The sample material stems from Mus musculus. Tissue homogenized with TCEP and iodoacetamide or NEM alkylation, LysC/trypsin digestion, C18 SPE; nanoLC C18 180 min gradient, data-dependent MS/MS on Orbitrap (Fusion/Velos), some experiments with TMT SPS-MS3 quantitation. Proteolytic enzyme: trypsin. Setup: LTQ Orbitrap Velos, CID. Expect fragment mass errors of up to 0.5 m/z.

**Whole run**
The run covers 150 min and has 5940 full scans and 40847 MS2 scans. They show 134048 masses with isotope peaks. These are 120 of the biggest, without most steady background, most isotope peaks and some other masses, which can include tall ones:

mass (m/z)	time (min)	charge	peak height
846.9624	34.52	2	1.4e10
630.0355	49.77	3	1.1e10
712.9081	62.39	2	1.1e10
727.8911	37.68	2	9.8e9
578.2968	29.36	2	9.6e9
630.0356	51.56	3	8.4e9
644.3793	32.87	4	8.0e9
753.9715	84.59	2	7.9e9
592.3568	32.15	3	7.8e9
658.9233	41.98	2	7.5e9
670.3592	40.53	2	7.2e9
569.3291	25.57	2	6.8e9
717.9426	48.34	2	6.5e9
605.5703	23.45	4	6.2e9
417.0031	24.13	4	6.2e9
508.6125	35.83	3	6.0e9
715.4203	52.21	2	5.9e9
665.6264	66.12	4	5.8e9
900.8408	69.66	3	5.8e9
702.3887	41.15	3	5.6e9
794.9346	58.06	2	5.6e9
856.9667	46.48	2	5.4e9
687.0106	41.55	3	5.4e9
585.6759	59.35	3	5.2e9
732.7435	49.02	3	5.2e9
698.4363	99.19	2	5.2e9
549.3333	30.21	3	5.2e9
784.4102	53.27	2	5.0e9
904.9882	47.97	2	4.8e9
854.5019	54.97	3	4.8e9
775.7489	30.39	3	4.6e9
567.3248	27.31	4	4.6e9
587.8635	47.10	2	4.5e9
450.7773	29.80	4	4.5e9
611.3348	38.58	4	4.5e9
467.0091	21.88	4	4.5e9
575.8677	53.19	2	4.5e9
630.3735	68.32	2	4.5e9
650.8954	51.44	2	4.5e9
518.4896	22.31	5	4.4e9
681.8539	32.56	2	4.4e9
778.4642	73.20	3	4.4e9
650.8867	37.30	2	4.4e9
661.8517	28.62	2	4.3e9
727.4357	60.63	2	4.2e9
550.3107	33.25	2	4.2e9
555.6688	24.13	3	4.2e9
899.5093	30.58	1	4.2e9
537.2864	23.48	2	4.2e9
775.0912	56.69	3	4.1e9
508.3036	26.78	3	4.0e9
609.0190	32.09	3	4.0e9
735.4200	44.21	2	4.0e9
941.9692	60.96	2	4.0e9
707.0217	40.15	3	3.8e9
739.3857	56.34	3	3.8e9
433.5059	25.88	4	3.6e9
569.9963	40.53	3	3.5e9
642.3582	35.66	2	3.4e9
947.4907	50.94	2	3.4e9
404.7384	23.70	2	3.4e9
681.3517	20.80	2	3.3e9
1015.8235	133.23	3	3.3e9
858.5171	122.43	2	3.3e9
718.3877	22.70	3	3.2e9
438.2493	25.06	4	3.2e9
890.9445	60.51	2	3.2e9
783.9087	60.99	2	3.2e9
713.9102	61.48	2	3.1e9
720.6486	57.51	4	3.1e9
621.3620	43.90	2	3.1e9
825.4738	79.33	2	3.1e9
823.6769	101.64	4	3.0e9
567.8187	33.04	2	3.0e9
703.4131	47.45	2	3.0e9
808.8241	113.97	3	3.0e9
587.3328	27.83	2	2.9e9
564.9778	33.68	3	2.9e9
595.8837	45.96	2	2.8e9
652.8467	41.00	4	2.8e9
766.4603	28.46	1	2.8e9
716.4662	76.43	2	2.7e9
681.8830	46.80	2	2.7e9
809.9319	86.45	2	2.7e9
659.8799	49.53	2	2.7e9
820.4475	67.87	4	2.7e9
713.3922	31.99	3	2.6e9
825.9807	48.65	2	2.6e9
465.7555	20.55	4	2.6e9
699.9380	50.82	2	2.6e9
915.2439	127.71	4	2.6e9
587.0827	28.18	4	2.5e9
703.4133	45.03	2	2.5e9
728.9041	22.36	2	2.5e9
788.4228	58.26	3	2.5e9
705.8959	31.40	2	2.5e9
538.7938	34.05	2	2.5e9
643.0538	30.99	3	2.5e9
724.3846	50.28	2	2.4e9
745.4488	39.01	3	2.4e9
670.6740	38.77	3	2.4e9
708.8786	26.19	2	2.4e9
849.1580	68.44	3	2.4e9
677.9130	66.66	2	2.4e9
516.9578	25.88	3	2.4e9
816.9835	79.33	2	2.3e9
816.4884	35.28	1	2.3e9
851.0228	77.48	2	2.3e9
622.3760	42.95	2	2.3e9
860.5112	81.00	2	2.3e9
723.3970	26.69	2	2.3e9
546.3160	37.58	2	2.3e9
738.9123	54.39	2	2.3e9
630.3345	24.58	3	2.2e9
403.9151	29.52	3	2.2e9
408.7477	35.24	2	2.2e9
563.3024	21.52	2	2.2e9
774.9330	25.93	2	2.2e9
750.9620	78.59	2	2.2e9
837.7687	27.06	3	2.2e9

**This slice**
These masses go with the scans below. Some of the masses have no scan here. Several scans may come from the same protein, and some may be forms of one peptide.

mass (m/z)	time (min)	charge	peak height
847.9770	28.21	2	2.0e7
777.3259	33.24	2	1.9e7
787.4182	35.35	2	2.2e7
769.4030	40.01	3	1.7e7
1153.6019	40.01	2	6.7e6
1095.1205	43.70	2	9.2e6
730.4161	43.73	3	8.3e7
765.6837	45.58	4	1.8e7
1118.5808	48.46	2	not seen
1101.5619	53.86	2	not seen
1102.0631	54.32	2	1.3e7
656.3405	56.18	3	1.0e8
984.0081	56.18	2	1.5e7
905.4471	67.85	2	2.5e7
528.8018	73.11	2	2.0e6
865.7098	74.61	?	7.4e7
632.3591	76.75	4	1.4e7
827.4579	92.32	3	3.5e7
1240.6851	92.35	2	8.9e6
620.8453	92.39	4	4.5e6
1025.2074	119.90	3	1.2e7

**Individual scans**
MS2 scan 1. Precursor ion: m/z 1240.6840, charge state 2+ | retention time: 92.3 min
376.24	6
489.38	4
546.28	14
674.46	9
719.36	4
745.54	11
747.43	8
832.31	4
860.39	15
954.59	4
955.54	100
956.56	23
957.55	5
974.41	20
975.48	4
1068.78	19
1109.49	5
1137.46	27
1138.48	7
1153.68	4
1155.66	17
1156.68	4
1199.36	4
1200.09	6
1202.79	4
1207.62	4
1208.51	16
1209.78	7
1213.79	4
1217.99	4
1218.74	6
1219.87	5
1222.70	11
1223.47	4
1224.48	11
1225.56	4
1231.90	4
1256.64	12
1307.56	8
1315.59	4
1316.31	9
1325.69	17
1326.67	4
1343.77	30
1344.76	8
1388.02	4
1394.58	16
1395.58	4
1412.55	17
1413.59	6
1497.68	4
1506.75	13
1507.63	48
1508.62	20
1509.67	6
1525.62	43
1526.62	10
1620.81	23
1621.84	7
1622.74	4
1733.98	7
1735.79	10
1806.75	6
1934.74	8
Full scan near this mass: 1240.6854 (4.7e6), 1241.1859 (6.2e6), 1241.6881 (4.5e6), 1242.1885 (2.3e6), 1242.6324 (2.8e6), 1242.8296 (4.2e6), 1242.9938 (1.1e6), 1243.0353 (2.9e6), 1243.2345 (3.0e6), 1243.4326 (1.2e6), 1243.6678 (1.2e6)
Peak assignments: y1 376.24, y2 489.38, y3 546.28, y4 674.46, a4 719.36, y5 745.54, b4 747.43, a5 832.31, b5 860.39, y7 955.54, y7 iso1 956.56, b6 974.41, b6 iso1 975.48, y8 1068.78, a7 1109.49, b7 1137.46, b7 iso1 1138.48, y9 1155.66, y9 iso1 1156.68, b8-NH3 1207.62, b8 1224.48, b8 iso1 1225.56, y10 1256.64, b9-H2O 1307.56, y11-H2O or b9 1325.69, y11 1343.77, y11 iso1 1344.76, b10-H2O 1394.58, b10 1412.55, b10 iso1 1413.59, a11 1497.68, y12 1506.75, b11-H2O 1507.63, b11 1525.62, b11 iso1 1526.62, y13 1620.81, y13 iso1 1621.84, b12 1622.74, y14 1733.98, b13 1735.79, b14 1806.75
Hits: {"(tmt)-STC(nem)TINYSTSLPLAQGIK(tmt)": "firm"}

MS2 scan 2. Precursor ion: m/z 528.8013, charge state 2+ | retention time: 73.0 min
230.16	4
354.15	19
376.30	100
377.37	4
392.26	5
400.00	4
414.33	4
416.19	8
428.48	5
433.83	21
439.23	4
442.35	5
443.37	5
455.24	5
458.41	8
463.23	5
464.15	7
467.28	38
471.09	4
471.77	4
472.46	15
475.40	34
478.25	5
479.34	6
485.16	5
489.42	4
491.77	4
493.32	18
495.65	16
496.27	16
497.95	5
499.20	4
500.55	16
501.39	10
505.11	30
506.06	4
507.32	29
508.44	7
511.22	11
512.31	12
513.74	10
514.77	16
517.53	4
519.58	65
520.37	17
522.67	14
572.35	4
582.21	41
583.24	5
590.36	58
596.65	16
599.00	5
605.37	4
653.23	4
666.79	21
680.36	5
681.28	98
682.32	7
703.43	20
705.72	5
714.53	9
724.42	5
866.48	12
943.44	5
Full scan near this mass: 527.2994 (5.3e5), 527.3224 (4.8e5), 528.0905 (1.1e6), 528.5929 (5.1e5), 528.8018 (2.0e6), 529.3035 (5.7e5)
Peak assignments: nothing assigned
Hits: not identified

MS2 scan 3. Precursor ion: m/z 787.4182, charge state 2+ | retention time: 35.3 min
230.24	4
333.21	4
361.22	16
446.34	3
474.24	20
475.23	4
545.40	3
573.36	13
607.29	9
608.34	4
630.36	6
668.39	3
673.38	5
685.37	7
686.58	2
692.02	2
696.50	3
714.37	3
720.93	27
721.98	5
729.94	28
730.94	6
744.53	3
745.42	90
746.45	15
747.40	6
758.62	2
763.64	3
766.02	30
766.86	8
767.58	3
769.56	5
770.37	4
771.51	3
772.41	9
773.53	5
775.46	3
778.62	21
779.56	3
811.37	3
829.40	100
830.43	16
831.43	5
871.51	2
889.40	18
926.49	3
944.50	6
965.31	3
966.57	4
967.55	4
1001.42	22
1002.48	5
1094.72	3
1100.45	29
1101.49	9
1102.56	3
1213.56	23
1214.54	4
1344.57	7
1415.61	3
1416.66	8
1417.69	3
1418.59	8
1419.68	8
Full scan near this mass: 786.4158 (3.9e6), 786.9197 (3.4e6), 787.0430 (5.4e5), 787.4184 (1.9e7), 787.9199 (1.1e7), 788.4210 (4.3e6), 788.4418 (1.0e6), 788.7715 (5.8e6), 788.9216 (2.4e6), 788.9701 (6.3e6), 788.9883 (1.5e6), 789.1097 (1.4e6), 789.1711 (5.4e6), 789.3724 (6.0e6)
Peak assignments: a1 333.21, b1 or y3 361.22, a2 446.34, y4 or b2 474.24, a3 545.40, b3 573.36, y12²⁺ 607.29, b4 630.36, y6-NH3 668.39, y6 685.37, b12²⁺ 720.93, b5 745.42, b5 iso1 746.45, y7 772.41, y7 iso1 773.53, precursor-H2O²⁺ 778.62, y8-H2O 811.37, y8 829.40, y8 iso1 830.43, b7-H2O 871.51, b7 889.40, y9-H2O 926.49, y9 944.50, y10 1001.42, y10 iso1 1002.48, y11 or b9 1100.45, y12 1213.56, y12 iso1 1214.54
Hits: {"(tmt)-MIVGN(deam)GSPNLARD": "firm"}

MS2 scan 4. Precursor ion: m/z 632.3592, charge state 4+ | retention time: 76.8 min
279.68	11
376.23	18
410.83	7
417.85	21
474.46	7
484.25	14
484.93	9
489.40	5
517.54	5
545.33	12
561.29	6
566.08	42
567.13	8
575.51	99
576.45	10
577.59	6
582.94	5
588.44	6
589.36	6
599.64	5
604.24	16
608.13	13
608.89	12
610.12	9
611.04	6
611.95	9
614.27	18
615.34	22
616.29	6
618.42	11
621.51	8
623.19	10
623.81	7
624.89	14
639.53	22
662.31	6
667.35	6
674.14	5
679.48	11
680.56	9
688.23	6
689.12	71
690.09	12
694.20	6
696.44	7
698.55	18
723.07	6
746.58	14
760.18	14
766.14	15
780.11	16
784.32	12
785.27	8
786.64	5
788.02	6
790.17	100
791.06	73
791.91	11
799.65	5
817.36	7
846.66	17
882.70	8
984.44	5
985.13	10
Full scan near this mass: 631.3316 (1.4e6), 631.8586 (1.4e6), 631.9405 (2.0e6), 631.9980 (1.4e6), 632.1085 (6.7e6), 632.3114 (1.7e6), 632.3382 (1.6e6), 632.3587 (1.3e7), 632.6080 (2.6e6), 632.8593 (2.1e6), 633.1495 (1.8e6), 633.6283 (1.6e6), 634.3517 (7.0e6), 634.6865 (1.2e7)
Peak assignments: b3²⁺ 279.68, y1 376.23, y3²⁺ 410.83, b5²⁺ 417.85, b6²⁺ 474.46, y5²⁺ 566.08, b8²⁺ 575.51, b9²⁺ 624.89, y6²⁺ 639.53, y7²⁺ 689.12, b10²⁺ 698.55, y8²⁺ 746.58, b11²⁺ 780.11, y9²⁺ 790.17, b5-NH3 817.36, y10²⁺ 846.66
Hits: {"(tmt)-GRDFELSDVFYFSK(tmt)K(tmt) via the M+1 peak": "firm"}

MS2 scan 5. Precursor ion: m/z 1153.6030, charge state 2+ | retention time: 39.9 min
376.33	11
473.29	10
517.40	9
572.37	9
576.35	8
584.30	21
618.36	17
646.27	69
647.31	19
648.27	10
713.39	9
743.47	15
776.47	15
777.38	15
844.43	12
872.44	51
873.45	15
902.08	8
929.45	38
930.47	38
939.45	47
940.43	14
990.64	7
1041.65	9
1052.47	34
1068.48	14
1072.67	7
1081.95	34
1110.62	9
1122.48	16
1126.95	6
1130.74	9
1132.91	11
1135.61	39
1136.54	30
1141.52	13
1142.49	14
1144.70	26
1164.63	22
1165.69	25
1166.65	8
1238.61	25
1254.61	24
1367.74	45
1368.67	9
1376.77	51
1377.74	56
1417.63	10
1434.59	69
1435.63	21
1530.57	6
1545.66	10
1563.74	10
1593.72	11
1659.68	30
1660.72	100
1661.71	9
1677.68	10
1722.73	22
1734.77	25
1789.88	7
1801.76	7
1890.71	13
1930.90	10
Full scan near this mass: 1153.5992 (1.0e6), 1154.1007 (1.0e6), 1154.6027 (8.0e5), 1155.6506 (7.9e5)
Peak assignments: b3 473.29, b4 572.37, y5 584.30, y6 713.39, b6 743.47, a7 844.43, b7 872.44, b7 iso1 873.45, y8 939.45, y8 iso1 940.43, y9 1052.47, b9 1068.48, precursor-H2O²⁺ 1144.70, y11 1238.61, b11 1254.61, b12 1367.74, b12 iso1 1368.67, y13-NH3 1417.63, y13 1434.59, y13 iso1 1435.63, y14-H2O 1545.66, y14 1563.74, b14 1593.72, y15-H2O 1659.68, y15-NH3 1660.72, y15-NH3 iso1 1661.71, y15 1677.68, b15 1722.73, y16 1734.77
Hits: {"(tmt)-SVGVGNEPVGELPEESPQPR": "firm"}

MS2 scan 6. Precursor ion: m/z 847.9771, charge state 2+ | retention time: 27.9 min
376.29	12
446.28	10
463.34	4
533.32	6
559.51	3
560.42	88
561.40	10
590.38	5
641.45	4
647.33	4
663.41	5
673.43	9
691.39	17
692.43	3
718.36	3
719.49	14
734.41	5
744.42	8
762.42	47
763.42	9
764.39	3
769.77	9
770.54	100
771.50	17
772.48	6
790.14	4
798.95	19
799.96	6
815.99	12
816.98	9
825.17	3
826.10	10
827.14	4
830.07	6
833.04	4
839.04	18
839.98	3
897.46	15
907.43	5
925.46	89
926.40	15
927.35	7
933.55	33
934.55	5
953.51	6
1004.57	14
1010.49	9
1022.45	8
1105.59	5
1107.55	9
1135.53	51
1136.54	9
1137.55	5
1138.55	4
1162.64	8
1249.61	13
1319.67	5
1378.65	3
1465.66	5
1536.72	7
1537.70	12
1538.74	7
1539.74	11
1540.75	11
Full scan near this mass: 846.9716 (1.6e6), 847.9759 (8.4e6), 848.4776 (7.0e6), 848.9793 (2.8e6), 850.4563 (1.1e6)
Peak assignments: y1 376.29, b2 446.28, y2 463.34, b3 533.32, y3 560.42, y3 iso1 561.40, b4 590.38, a5 663.41, y4 673.43, b5 691.39, b5 iso1 692.43, a6 734.41, b6-H2O 744.42, b6 762.42, b6 iso1 763.42, y5 770.54, y5 iso1 771.50, precursor-H2O²⁺ 839.04, a7 897.46, b7-H2O 907.43, b7 925.46, b7 iso1 926.40, y6 933.55, y6 iso1 934.55, y7 1004.57, b8 1022.45, y8 1105.59, b9 1135.53, b9 iso1 1136.54, y9 1162.64, y10 1249.61, b11 1319.67, y11 1378.65
Hits: {"(tmt)-SESGTAYPLPSK(tmt)": "firm"}

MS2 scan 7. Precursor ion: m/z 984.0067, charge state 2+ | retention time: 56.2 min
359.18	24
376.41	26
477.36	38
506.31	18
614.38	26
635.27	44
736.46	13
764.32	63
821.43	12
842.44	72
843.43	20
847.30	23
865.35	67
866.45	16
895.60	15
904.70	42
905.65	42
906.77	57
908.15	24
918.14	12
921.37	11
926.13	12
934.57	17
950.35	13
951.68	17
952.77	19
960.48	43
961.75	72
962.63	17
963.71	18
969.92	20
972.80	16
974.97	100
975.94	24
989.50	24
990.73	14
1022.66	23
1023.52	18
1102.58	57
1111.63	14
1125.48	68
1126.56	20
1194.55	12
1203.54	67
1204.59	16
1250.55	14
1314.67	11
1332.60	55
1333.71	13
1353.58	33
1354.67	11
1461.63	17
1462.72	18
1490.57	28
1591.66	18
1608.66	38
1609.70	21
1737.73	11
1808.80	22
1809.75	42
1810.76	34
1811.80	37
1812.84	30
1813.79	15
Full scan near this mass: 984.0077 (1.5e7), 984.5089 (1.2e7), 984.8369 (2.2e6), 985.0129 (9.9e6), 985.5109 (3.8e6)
Peak assignments: b1 359.18, y1 376.41, y2 477.36, b2 506.31, y3 614.38, b3 635.27, b4 764.32, y4 842.44, y4 iso1 843.43, b5-H2O 847.30, b5 865.35, b5 iso1 866.45, b6-H2O 960.48, precursor-H2O²⁺ 974.97, y5 989.50, y6 1102.58, b7 1125.48, b7 iso1 1126.56, y7 1203.54, y7 iso1 1204.59, y8-H2O 1314.67, y8 1332.60, y8 iso1 1333.71, b8 1353.58, b8 iso1 1354.67, y9 1461.63, b9 1490.57, b10 1591.66, y10 1608.66, y10 iso1 1609.70
Hits: {"(tmt)-EFEETLFC(nem)HTK(tmt)": "firm"}

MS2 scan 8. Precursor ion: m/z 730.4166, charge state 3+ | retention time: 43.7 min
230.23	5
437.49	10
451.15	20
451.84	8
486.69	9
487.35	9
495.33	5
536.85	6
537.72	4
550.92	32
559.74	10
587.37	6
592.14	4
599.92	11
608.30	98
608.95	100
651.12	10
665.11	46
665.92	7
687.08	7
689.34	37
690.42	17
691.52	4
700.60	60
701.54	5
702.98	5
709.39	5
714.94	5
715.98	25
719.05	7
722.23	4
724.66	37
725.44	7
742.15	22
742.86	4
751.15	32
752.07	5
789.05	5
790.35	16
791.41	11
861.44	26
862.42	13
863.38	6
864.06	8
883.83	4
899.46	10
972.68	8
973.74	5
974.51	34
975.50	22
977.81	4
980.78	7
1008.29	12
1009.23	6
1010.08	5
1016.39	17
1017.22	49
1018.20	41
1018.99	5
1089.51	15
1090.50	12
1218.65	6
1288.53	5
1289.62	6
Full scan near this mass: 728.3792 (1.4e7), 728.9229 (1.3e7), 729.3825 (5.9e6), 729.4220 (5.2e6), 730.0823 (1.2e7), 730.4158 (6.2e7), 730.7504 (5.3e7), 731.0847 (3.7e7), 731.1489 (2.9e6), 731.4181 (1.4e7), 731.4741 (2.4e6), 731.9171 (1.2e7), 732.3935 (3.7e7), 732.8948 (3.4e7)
Peak assignments: b3²⁺ 451.15, b4²⁺ 486.69, b5²⁺ 550.92, b1 587.37, b6²⁺ 608.30, b7²⁺ 665.11, y6 689.34, y6 iso1 690.42, b8²⁺ 700.60, precursor-H2O³⁺ 724.66, b9-H2O²⁺ 742.15, b9²⁺ 751.15, y7 790.35, y8 861.44, y8 iso1 862.42, b12²⁺ 899.46, y9 974.51, y9 iso1 975.50, b14²⁺ 1008.29, y10 1089.51, y10 iso1 1090.50, y12 1288.53
Hits: {"(tmt)-K(tmt)WQAQDLATPQAFAR": "firm"}

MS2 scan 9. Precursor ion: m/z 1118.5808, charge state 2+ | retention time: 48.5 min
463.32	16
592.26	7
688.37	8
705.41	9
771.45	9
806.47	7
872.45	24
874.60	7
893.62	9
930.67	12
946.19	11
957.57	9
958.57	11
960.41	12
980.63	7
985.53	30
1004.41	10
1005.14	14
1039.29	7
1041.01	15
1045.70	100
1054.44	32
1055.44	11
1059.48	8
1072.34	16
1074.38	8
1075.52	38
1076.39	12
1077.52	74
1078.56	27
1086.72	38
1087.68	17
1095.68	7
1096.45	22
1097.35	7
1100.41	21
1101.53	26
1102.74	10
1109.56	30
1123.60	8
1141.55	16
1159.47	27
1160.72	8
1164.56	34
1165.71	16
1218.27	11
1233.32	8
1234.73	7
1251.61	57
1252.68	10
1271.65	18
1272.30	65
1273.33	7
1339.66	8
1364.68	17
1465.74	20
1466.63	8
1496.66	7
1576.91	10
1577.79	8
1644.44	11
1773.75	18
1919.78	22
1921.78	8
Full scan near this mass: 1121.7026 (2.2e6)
Peak assignments: y2 463.32, y3 592.26, y4-NH3 688.37, y4 705.41, b4 771.45, y5 806.47, b5 872.45, y6 893.62, y15²⁺ 960.41, y7 980.63, b6 985.53, b7-H2O 1054.44, b7-H2O iso1 1055.44, y8-H2O 1059.48, b7 1072.34, y8 1077.52, y8 iso1 1078.56, precursor-H2O²⁺ 1109.56, b8-H2O 1141.55, b8 1159.47, y9 1164.56, y9 iso1 1165.71, y10 1251.61, y10 iso1 1252.68, y11 1364.68, y12 1465.74, y12 iso1 1466.63, b14 1773.75, y15 1919.78
Hits: {"(tmt)-SPC(nem)ETISSPSSTLESK(tmt)": "firm"}

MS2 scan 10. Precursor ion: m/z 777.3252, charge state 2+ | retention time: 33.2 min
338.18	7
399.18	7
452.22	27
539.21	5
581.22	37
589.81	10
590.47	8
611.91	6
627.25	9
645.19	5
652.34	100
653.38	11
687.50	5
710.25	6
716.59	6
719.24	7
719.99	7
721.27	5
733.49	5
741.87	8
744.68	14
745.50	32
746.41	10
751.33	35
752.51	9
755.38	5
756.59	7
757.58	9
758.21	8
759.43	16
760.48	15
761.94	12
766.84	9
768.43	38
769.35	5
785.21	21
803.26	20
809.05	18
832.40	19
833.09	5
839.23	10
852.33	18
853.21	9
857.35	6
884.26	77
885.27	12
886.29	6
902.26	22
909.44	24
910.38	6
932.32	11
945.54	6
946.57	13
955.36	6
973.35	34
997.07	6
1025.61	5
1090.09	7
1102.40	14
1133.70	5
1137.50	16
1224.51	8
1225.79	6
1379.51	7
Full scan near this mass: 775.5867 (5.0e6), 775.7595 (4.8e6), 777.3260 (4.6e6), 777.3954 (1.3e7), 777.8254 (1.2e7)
Peak assignments: y2 338.18, b3-H2O 399.18, y3 452.22, y4 581.22, b4-H2O 627.25, b4 645.19, y5 652.34, y5 iso1 653.38, y6-H2O 733.49, y6 751.33, y6 iso1 752.51, precursor-H2O²⁺ 768.43, b6-H2O 785.21, b6 803.26, y7 852.33, y7 iso1 853.21, b7-H2O 884.26, b7-H2O iso1 885.27, b7 902.26, y8 909.44, y8 iso1 910.38, b8-H2O 955.36, b8 973.35, b9 1102.40, y9 1137.50, y10 1224.51, b11 1379.51
Hits: {"C(nem)TSC(nem)GTVAENYR": "firm"}

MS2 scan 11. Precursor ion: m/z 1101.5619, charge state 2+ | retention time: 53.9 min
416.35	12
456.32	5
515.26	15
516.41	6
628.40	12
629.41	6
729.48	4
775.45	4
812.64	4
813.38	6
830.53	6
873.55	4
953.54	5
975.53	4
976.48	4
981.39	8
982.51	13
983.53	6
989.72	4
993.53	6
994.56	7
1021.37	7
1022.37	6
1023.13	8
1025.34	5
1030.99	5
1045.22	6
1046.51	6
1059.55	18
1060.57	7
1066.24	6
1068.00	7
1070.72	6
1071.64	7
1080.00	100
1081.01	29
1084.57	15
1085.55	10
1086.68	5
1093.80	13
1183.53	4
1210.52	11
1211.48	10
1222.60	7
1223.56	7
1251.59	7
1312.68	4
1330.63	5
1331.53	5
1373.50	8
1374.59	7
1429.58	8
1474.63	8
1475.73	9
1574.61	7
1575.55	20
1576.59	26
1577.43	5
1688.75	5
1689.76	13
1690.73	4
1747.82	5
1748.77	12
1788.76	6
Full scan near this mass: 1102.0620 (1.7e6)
Peak assignments: b2 416.35, y4 456.32, b3 515.26, b3 iso1 516.41, b4 628.40, b4 iso1 629.41, b5 729.48, b6-H2O 812.64, y7 813.38, b6 830.53, b7-H2O 975.53, y9 981.39, b7 993.53, a11 1475.73, y13 1574.61
Hits: {"(tmt)-GEVITTYC(nem)PANNEPIAR": "good"}

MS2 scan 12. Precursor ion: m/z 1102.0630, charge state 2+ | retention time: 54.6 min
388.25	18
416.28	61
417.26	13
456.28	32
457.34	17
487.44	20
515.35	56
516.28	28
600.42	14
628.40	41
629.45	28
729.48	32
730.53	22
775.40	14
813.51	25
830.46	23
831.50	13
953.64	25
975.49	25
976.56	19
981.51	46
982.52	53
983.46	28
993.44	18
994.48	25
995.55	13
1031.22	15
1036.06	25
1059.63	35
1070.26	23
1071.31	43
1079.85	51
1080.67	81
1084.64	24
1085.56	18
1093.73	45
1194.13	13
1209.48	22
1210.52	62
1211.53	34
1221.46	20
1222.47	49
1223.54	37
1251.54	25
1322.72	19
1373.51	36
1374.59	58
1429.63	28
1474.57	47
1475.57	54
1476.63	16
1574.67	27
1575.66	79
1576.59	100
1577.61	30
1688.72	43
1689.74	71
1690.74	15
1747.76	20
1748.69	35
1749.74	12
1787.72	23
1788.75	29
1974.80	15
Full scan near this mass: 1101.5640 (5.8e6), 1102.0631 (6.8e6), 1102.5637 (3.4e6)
Relative to scan 11, this peptide measures about 1.00 Da heavier. Recurring here: that scan's b2, b3, b4, b5, b6, b7 and y4.
Peak assignments: a2 388.25, b2 416.28, b2 iso1 417.26, y4 456.28, a3 487.44, b3 515.35, a4 600.42, b4 628.40, b5 729.48, b6 830.46, b6 iso1 831.50, b7-H2O 975.49, b7-H2O iso1 976.56, y9 982.52, y9 iso1 983.46, b7 993.44, y10 1210.52, y10 iso1 1211.53, b8 1221.46, y11 1373.51, y12 1474.57, y12 iso1 1475.57, y13 1575.66, y14 1688.72, b13 1747.76, y15 1787.72, y15 iso1 1788.75
Hits: {"(tmt)-GEVITTYC(nem)PANN(deam)EPIAR": "fair", "(tmt)-GEVITTYC(nem)PAN(deam)NEPIAR": "speculative"}

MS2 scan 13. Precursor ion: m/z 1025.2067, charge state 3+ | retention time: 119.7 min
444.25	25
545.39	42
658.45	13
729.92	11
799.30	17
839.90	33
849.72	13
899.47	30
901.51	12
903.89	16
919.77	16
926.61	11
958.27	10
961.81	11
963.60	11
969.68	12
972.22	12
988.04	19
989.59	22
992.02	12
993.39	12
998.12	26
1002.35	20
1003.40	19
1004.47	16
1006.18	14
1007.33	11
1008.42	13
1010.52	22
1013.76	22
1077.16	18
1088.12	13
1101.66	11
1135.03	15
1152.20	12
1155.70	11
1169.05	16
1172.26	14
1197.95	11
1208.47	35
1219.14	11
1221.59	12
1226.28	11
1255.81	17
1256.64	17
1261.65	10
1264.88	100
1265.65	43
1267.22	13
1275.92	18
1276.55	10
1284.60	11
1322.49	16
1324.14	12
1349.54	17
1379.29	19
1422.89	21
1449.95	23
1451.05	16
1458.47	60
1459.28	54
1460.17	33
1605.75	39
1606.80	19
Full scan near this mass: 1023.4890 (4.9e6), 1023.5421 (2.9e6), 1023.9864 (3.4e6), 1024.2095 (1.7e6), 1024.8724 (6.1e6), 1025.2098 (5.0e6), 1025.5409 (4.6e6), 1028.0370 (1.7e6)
Peak assignments: b3 545.39, b4 658.45, b10-H2O²⁺ 729.92, y11²⁺ 799.30, y12²⁺ 849.72, y13²⁺ 899.47, b6-H2O 901.51, y20³⁺ or b6 919.77, y14²⁺ 963.60, y16²⁺ 1135.03, b17²⁺ 1169.05, y17²⁺ 1208.47, b18²⁺ 1226.28, y8 or y18-H2O²⁺ 1255.81, y18²⁺ 1264.88, b19²⁺ 1275.92, b8 1276.55, y19²⁺ 1322.49, b20²⁺ 1349.54
Hits: {"(tmt)-SLDLFNC(nem)EVTNLNAYRENVFK(tmt) via the M+1 peak": "fair", "(tmt)-SLDLFNC(nem)EVTNLNAYREN(deam)VFK(tmt)": "speculative", "(tmt)-SLDLFNC(nem)EVTNLN(deam)AYRENVFK(tmt)": "speculative"}
A deamidated peptide is hard to tell from a heavier isotope of the unmodified one.

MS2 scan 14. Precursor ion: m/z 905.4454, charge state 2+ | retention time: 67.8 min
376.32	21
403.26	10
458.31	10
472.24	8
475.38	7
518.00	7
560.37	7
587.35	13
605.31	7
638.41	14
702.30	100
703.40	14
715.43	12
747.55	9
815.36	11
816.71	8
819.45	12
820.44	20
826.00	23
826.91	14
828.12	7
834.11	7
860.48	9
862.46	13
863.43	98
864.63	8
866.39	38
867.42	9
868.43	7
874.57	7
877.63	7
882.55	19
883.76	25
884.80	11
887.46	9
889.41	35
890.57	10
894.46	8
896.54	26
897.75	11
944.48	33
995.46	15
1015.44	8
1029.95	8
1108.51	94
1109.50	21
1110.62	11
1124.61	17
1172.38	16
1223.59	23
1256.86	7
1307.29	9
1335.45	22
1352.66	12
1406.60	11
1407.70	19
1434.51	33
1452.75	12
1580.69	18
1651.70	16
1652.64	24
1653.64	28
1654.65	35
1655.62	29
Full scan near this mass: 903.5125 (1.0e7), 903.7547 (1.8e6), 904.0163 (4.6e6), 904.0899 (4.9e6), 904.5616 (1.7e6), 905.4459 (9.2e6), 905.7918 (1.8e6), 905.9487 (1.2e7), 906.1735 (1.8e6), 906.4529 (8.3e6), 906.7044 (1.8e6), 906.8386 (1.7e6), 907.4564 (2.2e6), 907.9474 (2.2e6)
Peak assignments: y1 376.32, y2-NH3 or b1 458.31, y2 475.38, b2 587.35, y3 638.41, b3 702.30, b3 iso1 703.40, b4 815.36, y4 866.39, y4 iso1 867.42, precursor-H2O²⁺ 896.54, b5 944.48, y5 995.46, y6 1108.51, y6 iso1 1109.50, b6 1172.38, y7 1223.59, b7 1335.45, y8 1352.66, a8 1406.60, b8 1434.51
Hits: {"(tmt)-C(nem)EDLEC(nem)YVK(tmt)": "firm"}

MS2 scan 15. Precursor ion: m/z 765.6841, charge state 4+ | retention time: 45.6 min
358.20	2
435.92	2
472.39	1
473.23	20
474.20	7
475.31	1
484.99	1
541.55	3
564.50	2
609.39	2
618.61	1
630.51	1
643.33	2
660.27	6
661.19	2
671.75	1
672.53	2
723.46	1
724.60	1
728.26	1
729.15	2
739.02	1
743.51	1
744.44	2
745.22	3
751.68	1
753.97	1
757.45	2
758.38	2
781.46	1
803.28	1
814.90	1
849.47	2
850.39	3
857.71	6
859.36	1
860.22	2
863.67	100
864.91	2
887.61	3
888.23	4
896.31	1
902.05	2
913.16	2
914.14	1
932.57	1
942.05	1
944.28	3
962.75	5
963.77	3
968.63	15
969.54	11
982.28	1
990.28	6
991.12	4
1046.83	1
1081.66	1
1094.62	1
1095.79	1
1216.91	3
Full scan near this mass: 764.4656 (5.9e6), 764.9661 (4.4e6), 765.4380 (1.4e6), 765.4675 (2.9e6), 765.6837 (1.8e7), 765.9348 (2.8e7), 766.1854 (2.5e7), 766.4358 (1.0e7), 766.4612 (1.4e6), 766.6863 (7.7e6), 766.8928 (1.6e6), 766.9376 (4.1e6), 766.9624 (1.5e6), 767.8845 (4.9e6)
Peak assignments: y6²⁺ 435.92, b2 473.23, b2 iso1 474.20, b7²⁺ 541.55, b15²⁺ 888.23, b25³⁺ 962.75, b6 968.63, b6 iso1 969.54, y19²⁺ 990.28
Hits: {"(tmt)-QDPIRELPGPGSQLGGTAGEK(tmt)LPAGR": "firm"}

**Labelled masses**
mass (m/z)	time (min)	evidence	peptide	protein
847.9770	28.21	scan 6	(tmt)-SESGTAYPLPSK(tmt)	Tanc1
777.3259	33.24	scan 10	C(nem)TSC(nem)GTVAENYR	Sirt5
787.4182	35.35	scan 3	(tmt)-MIVGN(deam)GSPNLARD	Gpat3
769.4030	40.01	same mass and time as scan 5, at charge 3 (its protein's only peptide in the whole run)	(tmt)-SVGVGNEPVGELPEESPQPR	Kank1 (rests on one peptide)
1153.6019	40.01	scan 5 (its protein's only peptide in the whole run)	(tmt)-SVGVGNEPVGELPEESPQPR	Kank1 (rests on one peptide)
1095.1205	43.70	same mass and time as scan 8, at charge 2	(tmt)-K(tmt)WQAQDLATPQAFAR	Sirt5
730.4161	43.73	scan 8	(tmt)-K(tmt)WQAQDLATPQAFAR	Sirt5
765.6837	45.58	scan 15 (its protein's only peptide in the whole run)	(tmt)-QDPIRELPGPGSQLGGTAGEK(tmt)LPAGR	Eif2b4 (rests on one peptide)
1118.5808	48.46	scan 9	(tmt)-SPC(nem)ETISSPSSTLESK(tmt)	Tanc1
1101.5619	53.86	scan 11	(tmt)-GEVITTYC(nem)PANNEPIAR	Aldh7a1
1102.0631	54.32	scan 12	(tmt)-GEVITTYC(nem)PANN(deam)EPIAR (uncertain)	Aldh7a1
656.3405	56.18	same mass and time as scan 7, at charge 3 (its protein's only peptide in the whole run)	(tmt)-EFEETLFC(nem)HTK(tmt)	Abhd15 (rests on one peptide)
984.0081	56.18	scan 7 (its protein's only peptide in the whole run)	(tmt)-EFEETLFC(nem)HTK(tmt)	Abhd15 (rests on one peptide)
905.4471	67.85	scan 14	(tmt)-C(nem)EDLEC(nem)YVK(tmt)	Lsg1
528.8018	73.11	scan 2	not assigned	-
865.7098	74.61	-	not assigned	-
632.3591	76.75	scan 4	(tmt)-GRDFELSDVFYFSK(tmt)K(tmt) via the M+1 peak	Gpat3
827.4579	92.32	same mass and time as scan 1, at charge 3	(tmt)-STC(nem)TINYSTSLPLAQGIK(tmt)	Aldh7a1
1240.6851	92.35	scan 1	(tmt)-STC(nem)TINYSTSLPLAQGIK(tmt)	Aldh7a1
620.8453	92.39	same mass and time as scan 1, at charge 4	(tmt)-STC(nem)TINYSTSLPLAQGIK(tmt)	Aldh7a1
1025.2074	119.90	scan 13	(tmt)-SLDLFNC(nem)EVTNLNAYRENVFK(tmt) via the M+1 peak (uncertain)	Anp32a

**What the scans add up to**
- Scans 1, 11 and 12: 2 peptides of Alpha-aminoadipic semialdehyde dehydrogenase (Aldh7a1, Q9DBF1). These scans cover residues 63-79 and 520-537 of its 539 residues.
- Scans 3 and 4: 2 peptides of Glycerol-3-phosphate acyltransferase 3 (Gpat3, Q8C0N2). These scans cover residues 88-102 and 426-438 of its 438 residues.
- Scans 6 and 9: 2 peptides of Protein TANC1 (Tanc1, Q0VGY8). These scans cover residues 204-219 and 1609-1620 of its 1856 residues.
- Scans 8 and 10: 2 peptides of NAD-dependent protein deacylase sirtuin-5, mitochondrial (Sirt5, Q8K2C6). These scans cover residues 79-93 and 166-177 of its 310 residues.